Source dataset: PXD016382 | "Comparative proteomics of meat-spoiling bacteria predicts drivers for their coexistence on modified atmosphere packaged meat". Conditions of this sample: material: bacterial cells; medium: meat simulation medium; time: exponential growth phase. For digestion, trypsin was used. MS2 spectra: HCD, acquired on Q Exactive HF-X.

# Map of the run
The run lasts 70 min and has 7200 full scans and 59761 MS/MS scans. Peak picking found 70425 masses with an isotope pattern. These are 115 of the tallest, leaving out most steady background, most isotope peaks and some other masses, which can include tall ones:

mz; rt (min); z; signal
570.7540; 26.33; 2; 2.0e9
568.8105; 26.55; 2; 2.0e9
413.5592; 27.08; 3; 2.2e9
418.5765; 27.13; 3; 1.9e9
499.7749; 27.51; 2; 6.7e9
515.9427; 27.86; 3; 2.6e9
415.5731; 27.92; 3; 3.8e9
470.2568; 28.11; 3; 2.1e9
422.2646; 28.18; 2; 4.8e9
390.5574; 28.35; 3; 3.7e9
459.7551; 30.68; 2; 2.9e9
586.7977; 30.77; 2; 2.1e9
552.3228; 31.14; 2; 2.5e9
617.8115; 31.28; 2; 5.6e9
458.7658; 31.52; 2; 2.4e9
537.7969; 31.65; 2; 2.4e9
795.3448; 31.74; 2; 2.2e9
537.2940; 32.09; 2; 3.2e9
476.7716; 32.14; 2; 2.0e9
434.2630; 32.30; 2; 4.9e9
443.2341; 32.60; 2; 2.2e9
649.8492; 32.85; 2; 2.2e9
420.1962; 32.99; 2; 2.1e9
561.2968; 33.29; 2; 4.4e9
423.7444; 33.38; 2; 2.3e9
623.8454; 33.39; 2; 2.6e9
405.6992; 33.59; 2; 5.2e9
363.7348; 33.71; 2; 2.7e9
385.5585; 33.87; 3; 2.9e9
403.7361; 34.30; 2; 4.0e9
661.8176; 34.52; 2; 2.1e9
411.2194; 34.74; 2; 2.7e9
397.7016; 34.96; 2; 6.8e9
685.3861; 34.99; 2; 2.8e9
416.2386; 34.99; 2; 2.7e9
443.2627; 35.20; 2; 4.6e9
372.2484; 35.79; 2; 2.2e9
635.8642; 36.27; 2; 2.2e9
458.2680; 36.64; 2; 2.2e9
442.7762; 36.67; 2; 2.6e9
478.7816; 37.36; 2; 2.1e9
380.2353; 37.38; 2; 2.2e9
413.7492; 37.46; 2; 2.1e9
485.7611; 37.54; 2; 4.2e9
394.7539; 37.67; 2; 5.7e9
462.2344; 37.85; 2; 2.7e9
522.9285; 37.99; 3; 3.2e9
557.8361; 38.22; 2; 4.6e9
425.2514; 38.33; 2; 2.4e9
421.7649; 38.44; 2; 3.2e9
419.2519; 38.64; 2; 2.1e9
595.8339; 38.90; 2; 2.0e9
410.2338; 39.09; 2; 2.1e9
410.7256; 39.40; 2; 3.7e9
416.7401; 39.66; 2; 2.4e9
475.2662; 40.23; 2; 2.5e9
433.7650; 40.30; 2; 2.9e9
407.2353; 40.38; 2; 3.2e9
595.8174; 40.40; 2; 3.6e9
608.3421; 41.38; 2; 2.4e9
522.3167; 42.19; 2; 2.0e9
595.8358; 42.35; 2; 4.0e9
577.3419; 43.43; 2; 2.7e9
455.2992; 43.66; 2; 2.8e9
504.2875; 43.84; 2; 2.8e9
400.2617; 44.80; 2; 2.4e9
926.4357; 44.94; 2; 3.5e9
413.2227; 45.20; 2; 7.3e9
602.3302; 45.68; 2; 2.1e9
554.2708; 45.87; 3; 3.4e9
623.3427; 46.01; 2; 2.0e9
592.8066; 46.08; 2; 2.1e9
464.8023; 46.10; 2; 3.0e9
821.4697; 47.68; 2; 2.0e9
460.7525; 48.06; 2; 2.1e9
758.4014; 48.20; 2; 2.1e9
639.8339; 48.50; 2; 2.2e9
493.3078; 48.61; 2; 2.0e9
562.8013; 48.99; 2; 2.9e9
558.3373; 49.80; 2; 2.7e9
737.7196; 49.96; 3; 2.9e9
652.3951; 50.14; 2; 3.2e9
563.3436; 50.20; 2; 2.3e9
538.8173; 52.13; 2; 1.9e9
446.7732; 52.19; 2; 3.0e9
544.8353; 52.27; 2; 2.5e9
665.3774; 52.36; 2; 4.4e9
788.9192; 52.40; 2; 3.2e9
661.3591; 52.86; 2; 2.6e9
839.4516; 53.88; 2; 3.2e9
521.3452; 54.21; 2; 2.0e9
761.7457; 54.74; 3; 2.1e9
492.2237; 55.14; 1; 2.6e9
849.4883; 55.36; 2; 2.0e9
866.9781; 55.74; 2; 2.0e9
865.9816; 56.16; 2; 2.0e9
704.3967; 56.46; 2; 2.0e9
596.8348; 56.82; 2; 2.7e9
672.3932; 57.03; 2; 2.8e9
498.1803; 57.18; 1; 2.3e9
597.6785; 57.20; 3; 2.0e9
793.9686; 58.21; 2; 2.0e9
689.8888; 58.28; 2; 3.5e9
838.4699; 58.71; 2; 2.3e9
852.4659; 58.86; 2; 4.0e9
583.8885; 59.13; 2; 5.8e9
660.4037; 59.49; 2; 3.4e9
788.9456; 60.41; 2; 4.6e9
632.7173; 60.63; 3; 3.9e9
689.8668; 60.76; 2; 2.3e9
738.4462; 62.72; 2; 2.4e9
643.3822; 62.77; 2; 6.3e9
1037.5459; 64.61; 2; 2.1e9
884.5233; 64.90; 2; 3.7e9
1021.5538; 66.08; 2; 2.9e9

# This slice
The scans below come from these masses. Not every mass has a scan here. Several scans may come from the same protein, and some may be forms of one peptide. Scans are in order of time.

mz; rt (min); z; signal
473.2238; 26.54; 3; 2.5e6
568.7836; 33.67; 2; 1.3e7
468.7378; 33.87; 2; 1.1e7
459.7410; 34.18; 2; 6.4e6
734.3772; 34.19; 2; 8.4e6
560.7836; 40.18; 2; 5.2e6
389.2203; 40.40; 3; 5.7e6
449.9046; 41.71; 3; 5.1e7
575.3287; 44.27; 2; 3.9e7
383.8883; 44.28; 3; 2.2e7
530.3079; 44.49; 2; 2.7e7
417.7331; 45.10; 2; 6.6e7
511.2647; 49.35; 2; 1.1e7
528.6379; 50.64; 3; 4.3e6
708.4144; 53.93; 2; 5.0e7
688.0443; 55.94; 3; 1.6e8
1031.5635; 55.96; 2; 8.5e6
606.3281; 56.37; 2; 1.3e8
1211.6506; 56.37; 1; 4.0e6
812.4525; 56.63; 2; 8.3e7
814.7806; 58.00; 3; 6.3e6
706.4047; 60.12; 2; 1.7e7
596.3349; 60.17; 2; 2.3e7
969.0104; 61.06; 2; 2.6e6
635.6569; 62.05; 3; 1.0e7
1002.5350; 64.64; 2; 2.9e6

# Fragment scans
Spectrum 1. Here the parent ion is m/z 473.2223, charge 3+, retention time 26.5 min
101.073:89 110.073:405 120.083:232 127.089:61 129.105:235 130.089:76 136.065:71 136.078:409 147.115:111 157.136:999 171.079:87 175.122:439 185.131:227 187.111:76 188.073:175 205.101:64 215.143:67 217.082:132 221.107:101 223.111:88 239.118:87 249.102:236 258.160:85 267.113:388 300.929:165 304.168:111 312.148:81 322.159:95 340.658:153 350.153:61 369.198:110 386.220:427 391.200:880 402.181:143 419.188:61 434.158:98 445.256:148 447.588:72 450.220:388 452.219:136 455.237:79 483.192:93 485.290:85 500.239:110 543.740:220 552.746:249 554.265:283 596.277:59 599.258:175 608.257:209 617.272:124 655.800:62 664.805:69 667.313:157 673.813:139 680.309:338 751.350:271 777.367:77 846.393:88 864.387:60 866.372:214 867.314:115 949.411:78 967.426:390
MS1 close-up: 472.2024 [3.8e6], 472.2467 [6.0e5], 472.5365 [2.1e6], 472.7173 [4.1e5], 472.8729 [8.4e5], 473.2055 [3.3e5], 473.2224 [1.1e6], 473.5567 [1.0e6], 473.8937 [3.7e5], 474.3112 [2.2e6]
Peak assignments:
ion	m/z
y1 +R	175.122
y2 +E	304.168
y3 +S	391.200
y4 +Y	554.265
y5 2+ +S[-18.0106]	312.148
y6 +G	680.309
y6 2+	340.658
y7 +A	751.350
y8 +D	866.372
y9 +T	967.426
y10 2+ +H	552.746
y11 2+ +E	617.272
y12 2+ +L	673.813
b2 +AL	185.131
b6	667.313
y9-H2O	949.411
y10-H2O 2+	543.740
y11-H2O 2+	608.257
y12-H2O 2+	664.805
b8-H2O	777.367
b9-H2O	846.393
a2	157.136
int(HT-H2O)	221.107
int(HT)	239.118
int(EH-H2O)	249.102
int(EH)	267.113
int(EHTD)	483.192
immonium H	110.073
immonium Y	136.078
Matches:
1. ALEHTDAGS[-18.0106]YSER	probable, 85%
Source protein: 3'-5' exoribonuclease YhaM (yhaM, A0A1D2JT56)

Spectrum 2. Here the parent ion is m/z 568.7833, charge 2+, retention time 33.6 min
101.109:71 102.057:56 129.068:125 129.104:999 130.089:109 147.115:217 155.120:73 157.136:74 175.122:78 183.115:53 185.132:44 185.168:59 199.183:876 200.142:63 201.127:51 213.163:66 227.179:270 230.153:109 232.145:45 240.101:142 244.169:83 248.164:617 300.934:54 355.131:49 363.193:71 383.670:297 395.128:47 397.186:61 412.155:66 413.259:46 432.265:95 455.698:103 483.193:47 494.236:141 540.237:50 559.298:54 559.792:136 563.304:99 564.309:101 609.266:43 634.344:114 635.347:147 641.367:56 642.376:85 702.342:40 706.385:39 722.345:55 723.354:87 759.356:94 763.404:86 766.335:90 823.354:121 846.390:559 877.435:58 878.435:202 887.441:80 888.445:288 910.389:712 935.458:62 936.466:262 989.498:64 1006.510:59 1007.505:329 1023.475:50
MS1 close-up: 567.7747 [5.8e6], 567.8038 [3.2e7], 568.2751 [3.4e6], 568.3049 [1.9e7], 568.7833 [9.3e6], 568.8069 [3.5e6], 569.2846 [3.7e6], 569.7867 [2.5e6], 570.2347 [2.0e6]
Peak assignments:
ion	m/z
y1 +R	175.122
y4 +MM[+15.9949]S	540.237
y6 +PE	766.335
y6 2+	383.670
y7 +G	823.354
y8 +S	910.389
y8 2+	455.698
y9 +I	1023.475
b2 +II	227.179
y7-CH4SO	759.356
y8-CH4SO	846.390
a2	199.183
immonium E	102.057
Matches:
1. IISGPEMM[+15.9949]SR	uncertain, 50%
2. IISGPEM[+15.9949]MSR	uncertain, 45%
These differ only in where the modification sits.
Source protein: Ribonuclease J (rnjB, A0A1D2KR52)
Probable second peptide in the scan: KAGGVLDMDTK, 2+, precursor 567.80. Ions: y1 147.115, b2 200.142, y2 248.164, y3 363.193, b5 413.259, y4 494.236, y5 609.266, b7 641.367, y6 722.345, b9 887.441, y9 935.458

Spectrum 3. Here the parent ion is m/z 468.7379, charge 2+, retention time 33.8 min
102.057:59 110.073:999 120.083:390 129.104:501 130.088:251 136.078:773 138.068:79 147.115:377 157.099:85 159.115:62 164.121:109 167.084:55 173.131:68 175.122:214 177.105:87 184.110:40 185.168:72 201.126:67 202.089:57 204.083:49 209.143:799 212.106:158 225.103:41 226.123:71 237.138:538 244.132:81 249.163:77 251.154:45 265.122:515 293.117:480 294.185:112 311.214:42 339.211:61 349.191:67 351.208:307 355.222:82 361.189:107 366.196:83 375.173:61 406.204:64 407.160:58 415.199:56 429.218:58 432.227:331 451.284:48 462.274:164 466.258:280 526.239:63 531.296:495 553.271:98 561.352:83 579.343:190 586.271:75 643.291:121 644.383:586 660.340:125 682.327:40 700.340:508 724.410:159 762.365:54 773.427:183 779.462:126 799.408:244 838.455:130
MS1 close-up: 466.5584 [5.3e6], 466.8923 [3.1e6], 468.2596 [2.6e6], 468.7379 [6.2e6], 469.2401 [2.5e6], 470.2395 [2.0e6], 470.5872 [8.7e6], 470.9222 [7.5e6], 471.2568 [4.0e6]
Peak assignments:
ion	m/z
y1 +K	147.115
y2 +F	294.185
y3 +G	351.208
y5 +SD	553.271
y6 +F	700.340
y7 +V	799.408
b2 +HV	237.138
b5 +FSD	586.271
b6 +G	643.291
y1-H2O	129.104
y1-NH3	130.088
y6-H2O	682.327
b3-H2O	366.196
a2	209.143
int(FSDG)	407.160
immonium H	110.073
immonium F	120.083
Matches:
1. HVFSDGFK	secure, 99%
Source protein: CDP-diacylglycerol--glycerol-3-phosphate 3-phosphatidyltransferase (pgsA, A0A1D2LKF2)
Probable second peptide in the scan: YEIVAGER, 2+, precursor 468.75. Ions: y1 175.122, b2 293.117, y3 361.189, b3 406.204, y4 432.227, y5 531.296, y6 644.383, y7 773.427

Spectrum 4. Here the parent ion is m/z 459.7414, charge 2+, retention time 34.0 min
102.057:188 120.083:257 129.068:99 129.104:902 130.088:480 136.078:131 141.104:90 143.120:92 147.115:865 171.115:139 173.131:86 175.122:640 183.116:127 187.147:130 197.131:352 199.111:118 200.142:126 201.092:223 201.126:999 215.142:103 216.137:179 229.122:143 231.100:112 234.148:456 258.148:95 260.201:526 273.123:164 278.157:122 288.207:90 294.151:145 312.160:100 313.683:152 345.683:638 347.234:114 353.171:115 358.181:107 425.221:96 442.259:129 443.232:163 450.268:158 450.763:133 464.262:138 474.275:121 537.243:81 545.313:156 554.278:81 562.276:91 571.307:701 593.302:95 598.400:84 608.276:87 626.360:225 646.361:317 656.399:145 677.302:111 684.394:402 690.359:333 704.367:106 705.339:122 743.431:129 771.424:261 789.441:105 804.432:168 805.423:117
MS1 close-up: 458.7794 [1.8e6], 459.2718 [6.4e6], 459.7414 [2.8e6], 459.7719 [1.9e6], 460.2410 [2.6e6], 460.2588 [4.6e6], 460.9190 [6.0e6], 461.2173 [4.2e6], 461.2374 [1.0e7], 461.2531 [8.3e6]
Peak assignments:
ion	m/z
y1 +K	147.115
y2 +M[+15.9949]	294.151
y4 +GI	464.262
y5 +E	593.302
y6 +P	690.359
y6 2+	345.683
b2 +DI	229.122
y1-H2O	129.104
y1-NH3	130.088
y6-CH4SO	626.360
y6-CH4SO 2+	313.683
a2	201.126
immonium E	102.057
Matches:
1. DIPEGIM[+15.9949]K	secure, 98%
Source protein: Acetyl-coenzyme A carboxylase carboxyl transferase subunit beta (accD, A0A2X0QC85)
Probable second peptide in the scan: RVWELSK, 2+, precursor 459.27. Ions: y2 234.148, y3 347.234, b4 571.307, b5 684.394, b6 771.424

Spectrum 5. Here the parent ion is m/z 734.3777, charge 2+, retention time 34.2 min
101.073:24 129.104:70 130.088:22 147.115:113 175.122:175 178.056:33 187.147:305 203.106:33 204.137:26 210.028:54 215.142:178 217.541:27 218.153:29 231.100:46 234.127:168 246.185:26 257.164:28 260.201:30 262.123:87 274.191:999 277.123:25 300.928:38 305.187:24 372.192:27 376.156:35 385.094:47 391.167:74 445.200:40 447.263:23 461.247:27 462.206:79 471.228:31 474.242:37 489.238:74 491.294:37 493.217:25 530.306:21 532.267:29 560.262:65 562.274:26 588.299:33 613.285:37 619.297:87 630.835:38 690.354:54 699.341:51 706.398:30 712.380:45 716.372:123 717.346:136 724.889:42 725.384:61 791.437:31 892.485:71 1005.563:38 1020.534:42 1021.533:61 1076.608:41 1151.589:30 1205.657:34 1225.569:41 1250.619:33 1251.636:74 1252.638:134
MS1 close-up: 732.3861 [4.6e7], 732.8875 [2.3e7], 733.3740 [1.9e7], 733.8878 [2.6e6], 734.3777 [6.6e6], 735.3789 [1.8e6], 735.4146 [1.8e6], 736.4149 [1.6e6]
Peak assignments: no assignments
Matches: not identified

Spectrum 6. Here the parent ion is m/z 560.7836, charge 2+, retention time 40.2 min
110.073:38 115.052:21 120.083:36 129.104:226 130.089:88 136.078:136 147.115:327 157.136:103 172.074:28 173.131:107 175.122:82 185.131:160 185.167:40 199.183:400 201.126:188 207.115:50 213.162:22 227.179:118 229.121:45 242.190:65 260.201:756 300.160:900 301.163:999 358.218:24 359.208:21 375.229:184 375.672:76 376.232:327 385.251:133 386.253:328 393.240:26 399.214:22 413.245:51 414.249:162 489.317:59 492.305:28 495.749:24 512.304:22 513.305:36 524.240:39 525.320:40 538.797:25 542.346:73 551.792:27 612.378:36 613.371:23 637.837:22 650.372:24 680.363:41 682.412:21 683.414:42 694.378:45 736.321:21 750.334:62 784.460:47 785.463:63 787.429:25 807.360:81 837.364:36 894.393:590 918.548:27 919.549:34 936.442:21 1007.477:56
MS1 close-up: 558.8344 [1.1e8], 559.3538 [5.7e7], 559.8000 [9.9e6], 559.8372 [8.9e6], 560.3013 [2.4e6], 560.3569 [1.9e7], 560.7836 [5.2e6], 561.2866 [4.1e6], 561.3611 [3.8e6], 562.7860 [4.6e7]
Peak assignments:
ion	m/z
y1 +R	175.122
y4 +MMS	524.240
y6 +PE	750.334
y6 2+	375.672
y7 +G	807.360
y8 +S	894.393
y9 +I	1007.477
b2 +II	227.179
a2	199.183
Matches:
1. IISGPEMMSR	probable, 90%
Source protein: Ribonuclease J (rnjB, A0A1D2KR52)

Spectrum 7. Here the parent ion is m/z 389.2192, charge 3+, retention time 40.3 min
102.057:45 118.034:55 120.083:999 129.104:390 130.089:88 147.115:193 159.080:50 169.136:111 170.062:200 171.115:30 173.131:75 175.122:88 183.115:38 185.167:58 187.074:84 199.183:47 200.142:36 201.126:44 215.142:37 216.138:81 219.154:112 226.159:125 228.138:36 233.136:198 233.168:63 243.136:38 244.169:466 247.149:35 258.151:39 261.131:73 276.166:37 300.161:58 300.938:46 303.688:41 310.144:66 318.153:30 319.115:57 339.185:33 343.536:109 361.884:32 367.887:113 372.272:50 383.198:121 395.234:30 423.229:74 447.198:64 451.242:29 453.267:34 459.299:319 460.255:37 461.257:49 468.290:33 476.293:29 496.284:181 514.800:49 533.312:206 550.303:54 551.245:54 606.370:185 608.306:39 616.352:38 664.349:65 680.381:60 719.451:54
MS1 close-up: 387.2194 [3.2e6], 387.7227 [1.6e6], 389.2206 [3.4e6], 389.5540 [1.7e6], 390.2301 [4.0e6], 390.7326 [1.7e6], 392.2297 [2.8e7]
Peak assignments:
ion	m/z
y1 +K	147.115
y2 +P	244.169
y4 +SK	459.299
y5 +F	606.370
y5 2+	303.688
y6 +L	719.451
y8 2+ +GE	453.267
b2 +M[+15.9949]L	261.131
b3 +G	318.153
b4 +E	447.198
y1-H2O	129.104
y1-NH3	130.089
y2-H2O	226.159
b4-CH4SO	383.198
b5-CH4SO	496.284
a2	233.136
precursor-CH4SO 3+	367.887
int(GE-CO)	159.080
int(LG)	171.115
int(GE)	187.074
int(EL-CO)	215.142
int(SK)	216.138
int(EL)	243.136
int(LGE)	300.161
int(LFSK)	476.293
immonium E	102.057
immonium F	120.083
Matches:
1. M[+15.9949]LGELFSKPK	secure, 99%
Source protein: Acetyl-coenzyme A carboxylase carboxyl transferase subunit beta (accD, A0A2X0QC85)

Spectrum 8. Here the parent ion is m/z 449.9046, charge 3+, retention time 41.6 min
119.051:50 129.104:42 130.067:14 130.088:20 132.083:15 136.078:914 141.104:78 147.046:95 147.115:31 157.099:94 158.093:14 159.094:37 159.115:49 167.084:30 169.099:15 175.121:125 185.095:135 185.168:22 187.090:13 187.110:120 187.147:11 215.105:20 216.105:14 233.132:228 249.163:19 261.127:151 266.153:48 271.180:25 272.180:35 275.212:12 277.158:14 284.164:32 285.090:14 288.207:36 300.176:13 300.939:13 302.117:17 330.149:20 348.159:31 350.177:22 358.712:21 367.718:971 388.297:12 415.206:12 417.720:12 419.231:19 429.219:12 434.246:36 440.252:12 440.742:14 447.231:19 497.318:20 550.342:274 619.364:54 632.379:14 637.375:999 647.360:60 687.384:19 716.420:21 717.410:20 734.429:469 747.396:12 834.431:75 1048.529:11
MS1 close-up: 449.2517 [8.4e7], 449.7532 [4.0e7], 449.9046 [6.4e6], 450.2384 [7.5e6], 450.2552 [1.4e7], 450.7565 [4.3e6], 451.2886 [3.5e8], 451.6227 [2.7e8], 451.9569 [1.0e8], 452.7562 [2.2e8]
Peak assignments:
ion	m/z
y1 +K	147.115
y2 +K	275.212
y3 +L	388.297
y6 +DED	747.396
y7 +S	834.431
y7 2+	417.720
y9 +DV	1048.529
b2 +LW	300.176
b3 +D	415.206
y1-H2O	129.104
y1-NH3	130.088
a2	272.180
immonium W	159.094
Matches:
1. LWDVSDEDLKK	probable, 90%
Source protein: 3'-5' exoribonuclease YhaM (yhaM, A0A1D2JT56)
Probable second peptide in the scan: YPSVYLR, 2+, precursor 449.25. Ions: y1 175.121, b2 261.127, y2 288.207, b3 348.159, b4 447.231, y4 550.342, y5 637.375, y6 734.429

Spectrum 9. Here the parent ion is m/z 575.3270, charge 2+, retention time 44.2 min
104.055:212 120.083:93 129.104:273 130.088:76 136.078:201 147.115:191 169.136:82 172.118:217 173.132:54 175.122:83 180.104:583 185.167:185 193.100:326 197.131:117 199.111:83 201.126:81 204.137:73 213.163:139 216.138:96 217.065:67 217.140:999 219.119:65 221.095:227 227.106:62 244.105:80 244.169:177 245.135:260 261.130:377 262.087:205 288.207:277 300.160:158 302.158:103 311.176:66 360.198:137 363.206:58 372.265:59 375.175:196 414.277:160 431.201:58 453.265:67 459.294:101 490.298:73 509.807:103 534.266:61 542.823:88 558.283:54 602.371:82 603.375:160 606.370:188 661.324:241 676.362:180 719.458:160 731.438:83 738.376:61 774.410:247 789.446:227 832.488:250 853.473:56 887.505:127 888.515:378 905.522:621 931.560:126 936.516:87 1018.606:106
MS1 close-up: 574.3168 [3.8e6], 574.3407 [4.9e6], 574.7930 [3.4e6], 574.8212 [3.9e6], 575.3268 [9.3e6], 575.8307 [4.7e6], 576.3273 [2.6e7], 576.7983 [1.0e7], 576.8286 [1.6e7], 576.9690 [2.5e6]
Compared with scan 7, the neutral mass is about 16.00 Da lighter. The peaks in common include scan 7's y1, y2, y4, y5, y6 and y8 2+. Shifted by that mass: scan 7's b2 to 245.135, b3 to 302.158, b4 to 431.201.
Peak assignments:
ion	m/z
y1 +K	147.115
y2 +P	244.169
y3 +K	372.265
y4 +S	459.294
y5 +F	606.370
y6 +L	719.458
y8 +GE	905.522
y8 2+	453.265
y9 +L	1018.606
y9 2+	509.807
b2 +ML	245.135
b3 +G	302.158
b4 +E	431.201
y1-H2O	129.104
y1-NH3	130.088
y8-H2O	887.505
a2	217.140
int(LGE)	300.160
int(FSK)	363.206
immonium M	104.055
immonium F	120.083
Matches:
1. MLGELFSKPK	secure, 99%
Source protein: Acetyl-coenzyme A carboxylase carboxyl transferase subunit beta (accD, A0A2X0QC85)

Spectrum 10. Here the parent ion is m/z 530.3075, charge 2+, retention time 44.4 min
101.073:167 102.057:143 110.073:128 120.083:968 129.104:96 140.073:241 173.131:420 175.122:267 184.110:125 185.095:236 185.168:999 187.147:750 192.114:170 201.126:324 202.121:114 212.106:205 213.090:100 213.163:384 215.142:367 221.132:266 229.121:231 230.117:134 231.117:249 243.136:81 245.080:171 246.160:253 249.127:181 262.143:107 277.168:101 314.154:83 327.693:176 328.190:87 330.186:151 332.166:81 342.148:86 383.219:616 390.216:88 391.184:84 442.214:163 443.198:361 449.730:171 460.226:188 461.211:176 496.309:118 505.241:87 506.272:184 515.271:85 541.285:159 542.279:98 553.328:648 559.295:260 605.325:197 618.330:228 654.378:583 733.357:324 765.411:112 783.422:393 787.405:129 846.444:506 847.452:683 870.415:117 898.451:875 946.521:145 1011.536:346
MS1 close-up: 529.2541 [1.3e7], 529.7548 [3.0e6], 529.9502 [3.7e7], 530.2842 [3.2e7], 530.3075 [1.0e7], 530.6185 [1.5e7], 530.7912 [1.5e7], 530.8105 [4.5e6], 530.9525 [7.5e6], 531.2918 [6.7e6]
Peak assignments:
ion	m/z
y2 +DK	262.143
y3 +E	391.184
y5 +TL	605.325
y7 +LE	847.452
y8 +V	946.521
b2 +IV	213.163
y1-H2O	129.104
a2	185.168
immonium E	102.057
Matches:
1. IVLETLEDK	secure, 99%
Source protein: Ribonuclease J (rnjB, A0A1D2KR52)
Probable second peptide in the scan: TLLDIDNTR, 2+, precursor 530.79. Ions: y1 175.122, b2 215.142, y3 390.216, y4 505.241, y5 618.330, y6 733.357, y7 846.444

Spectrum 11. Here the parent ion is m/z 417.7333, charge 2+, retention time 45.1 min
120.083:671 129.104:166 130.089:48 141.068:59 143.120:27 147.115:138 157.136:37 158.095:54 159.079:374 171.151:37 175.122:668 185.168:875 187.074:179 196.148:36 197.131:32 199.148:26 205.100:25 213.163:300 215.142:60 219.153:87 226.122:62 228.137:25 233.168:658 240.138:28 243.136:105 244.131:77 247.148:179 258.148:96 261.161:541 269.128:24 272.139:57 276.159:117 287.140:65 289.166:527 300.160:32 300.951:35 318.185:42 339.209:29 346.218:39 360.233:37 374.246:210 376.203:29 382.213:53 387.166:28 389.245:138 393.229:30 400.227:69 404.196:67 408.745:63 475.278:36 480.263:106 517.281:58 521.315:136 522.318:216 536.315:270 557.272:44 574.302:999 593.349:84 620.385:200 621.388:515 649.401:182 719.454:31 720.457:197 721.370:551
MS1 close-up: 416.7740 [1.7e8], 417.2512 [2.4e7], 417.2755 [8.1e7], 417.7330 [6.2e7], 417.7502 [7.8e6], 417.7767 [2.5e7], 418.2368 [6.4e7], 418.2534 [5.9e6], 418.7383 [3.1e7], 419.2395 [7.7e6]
Peak assignments:
ion	m/z
y1 +R	175.122
y2 +N	289.166
y3 +D	404.196
y4 +L	517.281
y5 +G	574.302
y6 +F	721.370
b2 +IF	261.161
b3 +G	318.185
y1-NH3	158.095
y2-NH3	272.139
y3-NH3	387.166
y5-NH3	557.272
a2	233.168
int(FG)	205.100
immonium F	120.083
Matches:
1. IFGLDNR	secure, 99%
Source protein: 3'-5' exoribonuclease YhaM (yhaM, A0A1D2JT56)

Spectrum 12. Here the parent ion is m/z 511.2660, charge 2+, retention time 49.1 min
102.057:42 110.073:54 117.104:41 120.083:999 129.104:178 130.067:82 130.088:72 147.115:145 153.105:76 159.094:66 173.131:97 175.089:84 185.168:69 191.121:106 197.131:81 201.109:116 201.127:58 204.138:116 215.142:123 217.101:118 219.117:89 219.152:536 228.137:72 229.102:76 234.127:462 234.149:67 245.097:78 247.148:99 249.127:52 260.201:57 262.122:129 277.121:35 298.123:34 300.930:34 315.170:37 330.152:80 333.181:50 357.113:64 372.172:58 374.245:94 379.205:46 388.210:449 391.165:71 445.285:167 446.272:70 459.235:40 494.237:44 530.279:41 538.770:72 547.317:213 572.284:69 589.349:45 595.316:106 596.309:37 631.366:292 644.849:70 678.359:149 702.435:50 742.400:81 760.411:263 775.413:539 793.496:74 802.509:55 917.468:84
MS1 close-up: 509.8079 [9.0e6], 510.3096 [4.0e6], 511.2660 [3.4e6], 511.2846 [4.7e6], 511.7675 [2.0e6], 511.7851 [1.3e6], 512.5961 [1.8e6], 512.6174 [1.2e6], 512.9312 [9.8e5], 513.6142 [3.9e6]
Peak assignments:
ion	m/z
y1 +K	147.115
y2 +L	260.201
y3 +N	374.245
y4 +A	445.285
y5 +W	631.366
y6 +E	760.411
b2 +NF	262.122
b3 +E	391.165
y1-H2O	129.104
y1-NH3	130.088
y6-H2O	742.400
b2-NH3	245.097
a2	234.127
int(WAN)	372.172
immonium E	102.057
immonium F	120.083
immonium W	159.094
Matches:
1. NFEWANLK	secure, 99%
Source protein: Ribonuclease J (rnjB, A0A1D2KR52)

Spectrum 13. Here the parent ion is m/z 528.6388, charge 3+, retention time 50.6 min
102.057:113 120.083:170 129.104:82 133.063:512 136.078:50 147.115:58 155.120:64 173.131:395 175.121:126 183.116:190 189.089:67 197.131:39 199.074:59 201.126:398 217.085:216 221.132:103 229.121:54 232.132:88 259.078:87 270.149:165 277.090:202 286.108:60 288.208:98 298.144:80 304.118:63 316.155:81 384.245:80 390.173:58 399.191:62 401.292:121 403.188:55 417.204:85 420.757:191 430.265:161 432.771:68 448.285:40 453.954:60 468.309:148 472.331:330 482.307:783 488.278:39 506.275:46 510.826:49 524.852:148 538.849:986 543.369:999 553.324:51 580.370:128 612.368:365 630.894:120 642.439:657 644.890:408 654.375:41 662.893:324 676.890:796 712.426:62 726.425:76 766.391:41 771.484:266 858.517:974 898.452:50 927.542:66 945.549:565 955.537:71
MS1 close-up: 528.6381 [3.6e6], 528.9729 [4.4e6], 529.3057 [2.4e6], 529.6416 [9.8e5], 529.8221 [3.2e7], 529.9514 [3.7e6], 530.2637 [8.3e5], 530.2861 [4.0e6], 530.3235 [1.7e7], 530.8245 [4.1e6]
Peak assignments:
ion	m/z
y1 +N	133.063
y2 +V	232.132
b6 2+	384.245
b7 2+ +P	432.771
b8 2+ +V	482.307
b9 2+ +I	538.849
b10 2+ +M[+15.9949]	612.368
b11 2+ +E	676.890
b12 2+ +V	726.425
int(IM[+15.9949]E)	390.173
immonium E	102.057
Matches:
1. RRPMILPVIM[+15.9949]EVN	secure, 99%
Source protein: Ribonuclease J (rnjB, A0A1D2KR52)

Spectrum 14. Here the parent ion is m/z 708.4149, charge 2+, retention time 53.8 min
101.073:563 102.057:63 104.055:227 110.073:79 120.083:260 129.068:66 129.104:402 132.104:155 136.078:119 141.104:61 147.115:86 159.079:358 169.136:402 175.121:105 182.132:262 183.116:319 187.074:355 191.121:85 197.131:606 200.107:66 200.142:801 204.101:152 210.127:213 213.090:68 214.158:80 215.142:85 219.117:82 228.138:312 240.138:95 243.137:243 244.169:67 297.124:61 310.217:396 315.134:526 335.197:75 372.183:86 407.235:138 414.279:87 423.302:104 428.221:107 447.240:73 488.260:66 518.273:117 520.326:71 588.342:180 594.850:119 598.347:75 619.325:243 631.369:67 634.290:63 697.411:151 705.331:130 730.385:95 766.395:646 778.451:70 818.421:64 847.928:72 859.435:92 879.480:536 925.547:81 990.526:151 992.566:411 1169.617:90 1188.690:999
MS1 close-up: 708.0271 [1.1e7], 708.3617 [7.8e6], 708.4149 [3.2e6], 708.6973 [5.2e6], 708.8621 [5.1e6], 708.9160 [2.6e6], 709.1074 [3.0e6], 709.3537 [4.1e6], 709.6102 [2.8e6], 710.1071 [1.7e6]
Peak assignments:
ion	m/z
y1 +R	175.121
y5	447.240
y6 +A	518.273
y7 +T	619.325
y8 +F	766.395
y9 +I	879.480
y10 +I	992.566
y12 +PV	1188.690
y12 2+	594.850
b2 +QV	228.138
b2-H2O	210.127
b4-NH3	407.235
b5-NH3	520.326
a1	101.073
a2	200.142
int(GA)	129.068
int(AS)	159.079
int(VP-CO)	169.136
int(VP)	197.131
int(PVI)	310.217
int(PVII)	423.302
immonium F	120.083
Matches:
1. QVPVIIFTASGGAR	secure, 99%
Source protein: a variant or close relative of Acetyl-coenzyme A carboxylase carboxyl transferase subunit beta (accD, A0A2X0QC85)

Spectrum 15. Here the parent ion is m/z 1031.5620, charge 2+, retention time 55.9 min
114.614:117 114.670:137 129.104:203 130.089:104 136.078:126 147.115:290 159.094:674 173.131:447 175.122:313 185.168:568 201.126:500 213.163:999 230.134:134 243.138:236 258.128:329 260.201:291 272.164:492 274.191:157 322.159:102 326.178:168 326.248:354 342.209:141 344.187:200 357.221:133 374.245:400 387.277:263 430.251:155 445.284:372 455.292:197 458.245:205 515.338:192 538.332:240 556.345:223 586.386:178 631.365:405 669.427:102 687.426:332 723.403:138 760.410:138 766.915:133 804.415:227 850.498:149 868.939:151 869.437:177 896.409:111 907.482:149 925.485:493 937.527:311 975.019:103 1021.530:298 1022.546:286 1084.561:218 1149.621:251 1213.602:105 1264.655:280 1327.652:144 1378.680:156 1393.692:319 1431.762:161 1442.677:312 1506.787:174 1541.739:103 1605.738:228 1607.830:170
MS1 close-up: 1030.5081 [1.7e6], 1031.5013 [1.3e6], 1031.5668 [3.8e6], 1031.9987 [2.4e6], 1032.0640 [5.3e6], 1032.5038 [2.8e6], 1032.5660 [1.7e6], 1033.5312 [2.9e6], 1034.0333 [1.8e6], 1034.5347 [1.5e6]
Relative to scan 10, this peptide measures about 1002.51 Da heavier. The peaks in common include that scan's b2. Shifted by that mass: scan 10's y2 to 1264.655 (y10 here), y3 to 1393.692 (y11 here), y5 to 1607.830 (y13 here).
Peak assignments:
ion	m/z
y1 +K	147.115
y2 +L	260.201
y3 +N	374.245
y4 +A	445.284
y5 +W	631.365
y6 +E	760.410
y7 +F	907.482
y8 +N	1021.530
y9 +K	1149.621
y10 +D	1264.655
y11 +E	1393.692
y12 +L	1506.787
y13 +T	1607.830
y13 2+	804.415
y14 2+ +E	868.939
y15 2+ +L	925.485
y16 2+ +V	975.019
b2 +IV	213.163
b3 +L	326.248
b4 +E	455.292
b5 +T	556.345
b6 +L	669.427
b12	1431.762
y1-H2O	129.104
y1-NH3	130.089
y3-NH3	357.221
b5-H2O	538.332
a2	185.168
int(WA-CO)	230.134
int(LE)	243.138
int(WA)	258.128
int(LET-H2O)	326.178
int(VLE)	342.209
int(LET)	344.187
immonium W	159.094
y14 2+ 13C	869.437
Matches:
1. IVLETLEDKNFEWANLK	secure, 99%
Source protein: Ribonuclease J (rnjB, A0A1D2KR52)
Probable second peptide in the scan: TVAWYDNEM[+15.9949]SYTAQLVR, 2+, precursor 1031.99. Ions: y1 175.122, b2 201.126, b3 272.164, y2 274.191, y3 387.277, b4 458.245, y4 515.338, y6 687.426, y8 937.527, y9 1084.561, y10 1213.602, y11 1327.652, y12 1442.677, y13 1605.738

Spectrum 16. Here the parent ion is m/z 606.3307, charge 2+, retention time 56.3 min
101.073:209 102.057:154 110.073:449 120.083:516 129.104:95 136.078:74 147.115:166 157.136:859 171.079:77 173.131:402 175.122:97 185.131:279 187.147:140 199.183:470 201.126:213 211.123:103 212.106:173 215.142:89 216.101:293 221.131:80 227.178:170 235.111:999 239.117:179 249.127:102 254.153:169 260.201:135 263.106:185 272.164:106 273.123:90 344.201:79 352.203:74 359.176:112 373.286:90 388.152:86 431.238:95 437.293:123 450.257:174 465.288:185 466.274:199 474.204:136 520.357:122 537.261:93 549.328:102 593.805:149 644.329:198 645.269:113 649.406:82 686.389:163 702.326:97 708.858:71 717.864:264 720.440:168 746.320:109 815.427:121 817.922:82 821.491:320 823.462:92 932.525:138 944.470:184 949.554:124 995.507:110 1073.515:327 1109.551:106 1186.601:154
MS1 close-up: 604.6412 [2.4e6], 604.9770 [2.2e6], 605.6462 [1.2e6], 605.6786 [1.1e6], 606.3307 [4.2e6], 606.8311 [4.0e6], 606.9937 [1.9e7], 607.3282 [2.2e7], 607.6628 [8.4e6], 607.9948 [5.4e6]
Peak assignments:
ion	m/z
y1 +K	147.115
y2 +L	260.201
y3 +L	373.286
y4 +F	520.357
y5 +E	649.406
y6 +A	720.440
y7 +T	821.491
y8 +Q	949.554
b2 +DF	263.106
y1-H2O	129.104
y8-NH3	932.525
y8-H2O 2+	466.274
b4-H2O	474.204
a2	235.111
immonium Q	101.073
immonium E	102.057
immonium F	120.083
Matches:
1. DFQTAEFLLK	secure, 99%
Source protein: Acetyl-coenzyme A carboxylase carboxyl transferase subunit beta (accD, A0A2X0QC85)
Probable second peptide in the scan: AISIFTIEEEHVFQR, 3+, precursor 606.99. Ions: y1 175.122, b2 185.131, b3 272.164, y6 815.427, y7 944.470, y8 1073.515, y9 1186.601

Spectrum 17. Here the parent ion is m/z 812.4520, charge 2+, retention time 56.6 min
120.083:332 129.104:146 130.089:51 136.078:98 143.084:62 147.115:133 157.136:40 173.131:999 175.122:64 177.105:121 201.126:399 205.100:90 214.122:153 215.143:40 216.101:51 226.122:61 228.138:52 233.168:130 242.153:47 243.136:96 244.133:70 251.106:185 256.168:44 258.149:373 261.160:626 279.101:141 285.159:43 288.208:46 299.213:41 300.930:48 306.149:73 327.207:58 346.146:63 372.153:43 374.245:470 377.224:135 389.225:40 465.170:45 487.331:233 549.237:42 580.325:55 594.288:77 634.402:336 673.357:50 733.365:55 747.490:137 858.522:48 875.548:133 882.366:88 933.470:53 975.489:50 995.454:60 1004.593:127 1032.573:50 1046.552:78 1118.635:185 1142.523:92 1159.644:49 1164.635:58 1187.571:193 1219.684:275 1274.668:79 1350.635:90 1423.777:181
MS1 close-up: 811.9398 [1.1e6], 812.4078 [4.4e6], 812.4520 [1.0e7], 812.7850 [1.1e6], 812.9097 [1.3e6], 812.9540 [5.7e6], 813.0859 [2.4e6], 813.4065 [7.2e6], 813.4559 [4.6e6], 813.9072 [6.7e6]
Peak assignments:
ion	m/z
y1 +K	147.115
y2 +N	261.160
y3 +I	374.245
y4 +I	487.331
y5 +F	634.402
y6 +I	747.490
y7 +Q	875.548
y8 +E	1004.593
y9 +N	1118.635
y10 +T	1219.684
y12 +GF	1423.777
b2 +SI	201.126
b3 +G	258.149
y1-H2O	129.104
y1-NH3	130.089
y2-NH3	244.133
y7-NH3	858.522
a2	173.131
int(GF-CO)	177.105
int(GF)	205.100
int(TN)	216.101
int(IN)	228.138
int(QI)	242.153
int(GFT)	306.149
int(QIF)	389.225
immonium F	120.083
Matches:
1. SIGFTNEQIFIINK	secure, 99%
Source protein: Ribonuclease J (rnjB, A0A1D2KR52)

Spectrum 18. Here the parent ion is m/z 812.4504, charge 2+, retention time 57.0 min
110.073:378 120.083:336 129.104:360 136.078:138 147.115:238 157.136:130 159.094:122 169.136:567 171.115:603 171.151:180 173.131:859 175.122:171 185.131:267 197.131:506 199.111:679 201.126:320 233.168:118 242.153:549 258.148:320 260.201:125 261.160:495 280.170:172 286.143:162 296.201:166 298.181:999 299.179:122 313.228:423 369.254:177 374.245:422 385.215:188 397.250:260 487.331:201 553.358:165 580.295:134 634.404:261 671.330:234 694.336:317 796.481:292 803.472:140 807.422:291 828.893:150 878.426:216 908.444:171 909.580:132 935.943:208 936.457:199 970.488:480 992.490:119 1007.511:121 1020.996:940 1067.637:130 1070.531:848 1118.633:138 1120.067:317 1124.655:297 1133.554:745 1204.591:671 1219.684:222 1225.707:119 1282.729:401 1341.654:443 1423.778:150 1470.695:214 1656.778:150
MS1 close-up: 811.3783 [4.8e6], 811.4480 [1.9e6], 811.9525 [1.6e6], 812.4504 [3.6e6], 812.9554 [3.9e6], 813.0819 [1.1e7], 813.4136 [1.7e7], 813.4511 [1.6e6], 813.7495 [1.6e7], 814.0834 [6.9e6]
Same precursor as scan 17 and at about the same time. Shared peaks include that scan's y1, y2, y3, y4, y5, y9, y10 and y12.
Peak assignments:
ion	m/z
y1 +K	147.115
y2 +N	261.160
y3 +I	374.245
y4 +I	487.331
y5 +F	634.404
y9	1118.633
y10 +T	1219.684
y12 +GF	1423.778
b2 +SI	201.126
b3 +G	258.148
y1-H2O	129.104
a2	173.131
immonium F	120.083
Matches:
1. SIGFTNEQIFIINK	secure, 99%
Source protein: Ribonuclease J (rnjB, A0A1D2KR52)
Probable second peptide in the scan: TPVVGIDVWEHAYYLNYQNR, 3+, precursor 813.08. Ions: y1 175.122, b2 199.111, b3 298.181, b4 397.250, y4 580.295, y5 694.336, y6 807.422, y7 970.488, y8 1133.554, y9 1204.591, y10 1341.654, y11 1470.695, y12 1656.778

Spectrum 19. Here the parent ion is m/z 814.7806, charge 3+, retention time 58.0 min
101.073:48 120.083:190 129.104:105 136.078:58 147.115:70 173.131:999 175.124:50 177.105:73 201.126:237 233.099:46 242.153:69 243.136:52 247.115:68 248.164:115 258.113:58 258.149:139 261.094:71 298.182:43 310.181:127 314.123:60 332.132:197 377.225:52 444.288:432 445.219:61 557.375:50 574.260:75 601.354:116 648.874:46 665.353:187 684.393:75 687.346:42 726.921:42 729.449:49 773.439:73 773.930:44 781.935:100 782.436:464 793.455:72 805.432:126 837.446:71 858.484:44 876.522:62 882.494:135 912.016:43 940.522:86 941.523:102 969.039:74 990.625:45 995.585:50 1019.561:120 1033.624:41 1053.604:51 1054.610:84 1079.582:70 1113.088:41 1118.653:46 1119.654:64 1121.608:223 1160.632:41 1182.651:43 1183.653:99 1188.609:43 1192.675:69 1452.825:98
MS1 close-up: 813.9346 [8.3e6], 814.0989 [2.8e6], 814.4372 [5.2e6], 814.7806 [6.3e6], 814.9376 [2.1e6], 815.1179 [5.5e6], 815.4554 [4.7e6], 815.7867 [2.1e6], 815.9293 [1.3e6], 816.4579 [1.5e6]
Compared with scan 17, the neutral mass is about 818.43 Da heavier. Shared peaks include scan 17's b2, b3 and y1. Moved by the same mass: that scan's y2 to 1079.582 (y9 here), y3 to 1192.675 (y10 here), y5 to 1452.825 (y12 here).
Peak assignments:
ion	m/z
y1 +K	147.115
y2 +Y	310.181
y7	837.446
y9 +NK	1079.582
y10 +I	1192.675
y12 +FI	1452.825
y12 2+	726.921
y15 2+ +EQI	912.016
y16 2+ +N	969.039
y17 2+ +T	1019.561
y19 2+ +GF	1121.608
b2 +SI	201.126
b3 +G	258.149
y1-H2O	129.104
y19-NH3 2+	1113.088
a2	173.131
immonium Q	101.073
immonium F	120.083
immonium Y	136.078
Matches:
1. SIGFTNEQIFIINKGDILEYK	secure, 99%
Source protein: Ribonuclease J (rnjB, A0A1D2KR52)
Probable second peptide in the scan: EMAIELFKPFVM[+15.9949]R, 2+, precursor 813.94. Ions: b2 261.094, b3 332.132, b4 445.219, b5 574.260, y5 665.353, b6 687.346, y6 793.455, y7 940.522, y8 1053.604, y9 1182.651

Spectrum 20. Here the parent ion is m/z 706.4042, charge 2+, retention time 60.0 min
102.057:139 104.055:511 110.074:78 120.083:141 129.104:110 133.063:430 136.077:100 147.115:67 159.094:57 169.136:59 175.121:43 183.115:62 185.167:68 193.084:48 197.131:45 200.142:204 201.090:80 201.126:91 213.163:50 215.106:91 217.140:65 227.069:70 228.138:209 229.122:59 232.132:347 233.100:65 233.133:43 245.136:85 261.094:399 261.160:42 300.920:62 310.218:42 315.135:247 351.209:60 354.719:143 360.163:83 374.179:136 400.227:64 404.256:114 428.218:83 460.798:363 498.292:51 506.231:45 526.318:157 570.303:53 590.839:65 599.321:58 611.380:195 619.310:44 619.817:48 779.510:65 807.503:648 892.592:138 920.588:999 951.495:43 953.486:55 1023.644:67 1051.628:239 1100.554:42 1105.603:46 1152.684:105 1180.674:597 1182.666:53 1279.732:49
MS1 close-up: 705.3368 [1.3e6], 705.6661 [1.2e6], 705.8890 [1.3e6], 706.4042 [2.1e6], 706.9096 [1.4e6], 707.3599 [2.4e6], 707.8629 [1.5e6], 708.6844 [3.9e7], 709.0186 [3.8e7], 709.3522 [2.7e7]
Relative to scan 13, this peptide measures about 172.10 Da lighter. Recurring here: that scan's y1 and y2. Moved by the same mass, divided by the ion's charge: scan 13's b10 2+ to 526.318 (b9 2+ here), b11 2+ to 590.839 (b10 2+ here).
Peak assignments:
ion	m/z
y1 +N	133.063
y2 +V	232.132
b4	498.292
b5 +L	611.380
b6 2+ +P	354.719
b7 +V	807.503
b7 2+	404.256
b8 +I	920.588
b8 2+	460.798
b9 +M	1051.628
b9 2+	526.318
b10 +E	1180.674
b10 2+	590.839
b11 +V	1279.732
y2-NH3	215.106
a7	779.510
a8	892.592
a10	1152.684
int(PV-CO)	169.136
int(VI-CO)	185.167
int(PV)	197.131
int(EV-CO)	201.126
int(VI)	213.163
int(MI-CO)	217.140
int(EV)	229.122
int(ME-CO)	233.100
int(MI)	245.136
int(ME)	261.094
int(LPV)	310.218
int(MEV)	360.163
int(IME)	374.179
int(PVIME)	570.303
immonium E	102.057
immonium M	104.055
Matches:
1. RPMILPVIMEVN	secure, 99%
Source protein: Ribonuclease J (rnjB, A0A1D2KR52)

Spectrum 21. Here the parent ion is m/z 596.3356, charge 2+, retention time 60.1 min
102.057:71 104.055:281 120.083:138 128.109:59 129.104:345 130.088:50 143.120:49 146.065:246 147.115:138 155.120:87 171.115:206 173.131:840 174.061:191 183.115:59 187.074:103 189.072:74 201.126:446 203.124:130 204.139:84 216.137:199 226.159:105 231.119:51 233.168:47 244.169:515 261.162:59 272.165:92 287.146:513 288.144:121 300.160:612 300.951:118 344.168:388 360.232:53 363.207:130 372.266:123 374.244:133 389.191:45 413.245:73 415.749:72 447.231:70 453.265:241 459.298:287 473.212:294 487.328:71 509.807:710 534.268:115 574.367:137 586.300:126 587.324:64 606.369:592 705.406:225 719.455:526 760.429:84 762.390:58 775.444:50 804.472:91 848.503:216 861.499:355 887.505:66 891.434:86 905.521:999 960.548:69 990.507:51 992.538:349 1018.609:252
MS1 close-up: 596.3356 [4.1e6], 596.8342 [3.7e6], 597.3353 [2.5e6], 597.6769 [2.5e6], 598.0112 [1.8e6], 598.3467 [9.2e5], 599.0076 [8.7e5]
Compared with scan 9, this peptide measures about 42.02 Da heavier. The peaks in common include that scan's y3, y4, y5, y6, y8, y8 2+, y9 and y9 2+. Moved by the same mass: that scan's b2 to 287.146, b3 to 344.168, b4 to 473.212.
Peak assignments:
ion	m/z
y1 +K	147.115
y2 +P	244.169
y3 +K	372.266
y4 +S	459.298
y5 +F	606.369
y6 +L	719.455
y6 2+	360.232
y7 +E	848.503
y8 +G	905.521
y8 2+	453.265
y9 +L	1018.609
y9 2+	509.807
b1 +[+42.0106]-M	174.061
b2 +L	287.146
b3 +G	344.168
b4 +E	473.212
b5 +L	586.300
y1-H2O	129.104
y1-NH3	130.088
y2-H2O	226.159
y7-H2O 2+	415.749
y8-H2O	887.505
a1	146.065
precursor-H2O 2+	587.324
int(LG-CO)	143.120
int(LG)	171.115
int(GE)	187.074
int(SK)	216.137
int(LF-CO)	233.168
int(LF)	261.162
int(LGE)	300.160
int(FSK)	363.207
int(LGEL)	413.245
int(GELF)	447.231
immonium E	102.057
immonium M	104.055
immonium F	120.083
Matches:
1. [+42.0106]-MLGELFSKPK	secure, 99%
Source protein: Acetyl-coenzyme A carboxylase carboxyl transferase subunit beta (accD, A0A2X0QC85)
Probable second peptide in the scan: SIMGVMSLGIGK, 2+, precursor 596.83. Ions: b2 201.126, y2 204.139, y4 374.244, b4 389.191, y5 487.328, y6 574.367, y7 705.406, y8 804.472, y9 861.499, y10 992.538

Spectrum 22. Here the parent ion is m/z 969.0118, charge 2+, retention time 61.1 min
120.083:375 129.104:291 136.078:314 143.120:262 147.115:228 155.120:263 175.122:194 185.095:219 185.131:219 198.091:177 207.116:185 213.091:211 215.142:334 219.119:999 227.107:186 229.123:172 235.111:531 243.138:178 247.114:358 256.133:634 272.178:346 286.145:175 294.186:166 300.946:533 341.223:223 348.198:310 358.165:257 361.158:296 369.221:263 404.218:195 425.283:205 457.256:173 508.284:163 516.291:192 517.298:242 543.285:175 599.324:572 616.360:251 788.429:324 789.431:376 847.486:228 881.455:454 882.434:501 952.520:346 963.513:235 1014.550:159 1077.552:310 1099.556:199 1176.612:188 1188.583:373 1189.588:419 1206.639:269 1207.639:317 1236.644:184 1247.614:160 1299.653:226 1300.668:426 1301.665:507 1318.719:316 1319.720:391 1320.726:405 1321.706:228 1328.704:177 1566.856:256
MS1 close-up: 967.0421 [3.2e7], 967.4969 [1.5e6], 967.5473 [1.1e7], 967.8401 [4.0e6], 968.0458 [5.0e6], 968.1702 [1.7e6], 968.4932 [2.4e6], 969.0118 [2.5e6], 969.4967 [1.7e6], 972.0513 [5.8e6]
Peak assignments: no assignments
Matches: unassigned

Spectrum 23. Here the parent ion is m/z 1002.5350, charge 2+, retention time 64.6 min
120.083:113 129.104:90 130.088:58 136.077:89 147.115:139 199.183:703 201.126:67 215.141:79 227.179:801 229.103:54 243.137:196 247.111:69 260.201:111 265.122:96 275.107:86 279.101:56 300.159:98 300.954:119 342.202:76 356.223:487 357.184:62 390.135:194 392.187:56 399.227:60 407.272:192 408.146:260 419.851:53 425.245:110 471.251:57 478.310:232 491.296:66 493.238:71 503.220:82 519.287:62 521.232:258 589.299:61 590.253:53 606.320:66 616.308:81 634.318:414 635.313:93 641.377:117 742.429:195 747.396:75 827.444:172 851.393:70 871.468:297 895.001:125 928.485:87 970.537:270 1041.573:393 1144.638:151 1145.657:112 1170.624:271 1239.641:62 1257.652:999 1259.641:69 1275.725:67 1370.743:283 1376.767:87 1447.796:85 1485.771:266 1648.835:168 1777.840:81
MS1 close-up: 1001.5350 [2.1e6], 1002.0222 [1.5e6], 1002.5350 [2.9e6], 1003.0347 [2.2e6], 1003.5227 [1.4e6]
Peak assignments:
ion	m/z
y1 +K	147.115
y2 +I	260.201
y3 +F	407.272
y4 +A	478.310
y5 +Y	641.377
y6 +T	742.429
y7 +E	871.468
y8 +V	970.537
y9 +A	1041.573
y10 +E	1170.624
y11 +S	1257.652
y12 +I	1370.743
y13 +D	1485.771
y14 +Y	1648.835
b2 +LL	227.179
b3 +E	356.223
b4 +Y	519.287
b5 +D	634.318
b6 +I	747.396
y1-H2O	129.104
y1-NH3	130.088
y11-H2O	1239.641
b5-H2O	616.308
a2	199.183
a4	491.296
a5	606.320
int(IS)	201.126
int(LE-CO)	215.141
int(LE)	243.137
int(TY-H2O)	247.111
int(TY)	265.122
int(YD)	279.101
int(EAV)	300.159
int(EYD-H2O)	390.135
int(YDI)	392.187
int(EYD)	408.146
int(VETY)	493.238
int(LEYD)	521.232
immonium F	120.083
immonium Y	136.077
Matches:
1. LLEYDISEAVETYAFIK	probable, 90%
Source protein: 3'-5' exoribonuclease YhaM (yhaM, A0A1D2JT56)

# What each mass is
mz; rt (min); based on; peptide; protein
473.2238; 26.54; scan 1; ALEHTDAGS[-18.0106]YSER; yhaM
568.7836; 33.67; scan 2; IISGPEMM[+15.9949]SR (site uncertain); rnjB
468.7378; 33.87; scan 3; HVFSDGFK; pgsA
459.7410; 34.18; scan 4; DIPEGIM[+15.9949]K; accD
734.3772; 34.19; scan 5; unknown; -
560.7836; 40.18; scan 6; IISGPEMMSR; rnjB
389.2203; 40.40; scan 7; M[+15.9949]LGELFSKPK; accD
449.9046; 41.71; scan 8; LWDVSDEDLKK; yhaM
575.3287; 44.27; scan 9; MLGELFSKPK; accD
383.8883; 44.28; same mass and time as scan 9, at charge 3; MLGELFSKPK; accD
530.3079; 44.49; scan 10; IVLETLEDK; rnjB
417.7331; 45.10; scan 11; IFGLDNR; yhaM
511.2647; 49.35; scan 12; NFEWANLK; rnjB
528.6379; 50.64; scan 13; RRPMILPVIM[+15.9949]EVN; rnjB
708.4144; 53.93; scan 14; QVPVIIFTASGGAR; a variant or close relative of accD
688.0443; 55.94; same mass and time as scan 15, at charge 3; IVLETLEDKNFEWANLK; rnjB
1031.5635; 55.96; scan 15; IVLETLEDKNFEWANLK; rnjB
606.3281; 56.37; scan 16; DFQTAEFLLK; accD
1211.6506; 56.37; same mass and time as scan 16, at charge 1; DFQTAEFLLK; accD
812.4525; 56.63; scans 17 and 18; SIGFTNEQIFIINK; rnjB
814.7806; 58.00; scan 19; SIGFTNEQIFIINKGDILEYK; rnjB
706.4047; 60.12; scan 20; RPMILPVIMEVN; rnjB
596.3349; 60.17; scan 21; [+42.0106]-MLGELFSKPK; accD
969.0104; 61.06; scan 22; unknown; -
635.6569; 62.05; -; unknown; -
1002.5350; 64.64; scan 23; LLEYDISEAVETYAFIK; yhaM

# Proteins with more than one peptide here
- Scans 1, 8, 11 and 23: 4 peptides of 3'-5' exoribonuclease YhaM (yhaM, A0A1D2JT56). These scans cover residues 5-21, 50-60 and 286-305 of its 317 residues.
- Scans 2, 6, 10, 12, 13, 15, 17, 18, 19 and 20: 8 peptides of Ribonuclease J (rnjB, A0A1D2KR52). These scans cover residues 407-427, 482-491, 513-529 and 546-558 of its 558 residues.
- Scans 4, 7, 9, 14, 16 and 21: 4 peptides of Acetyl-coenzyme A carboxylase carboxyl transferase subunit beta (accD, A0A2X0QC85) or of its close relatives.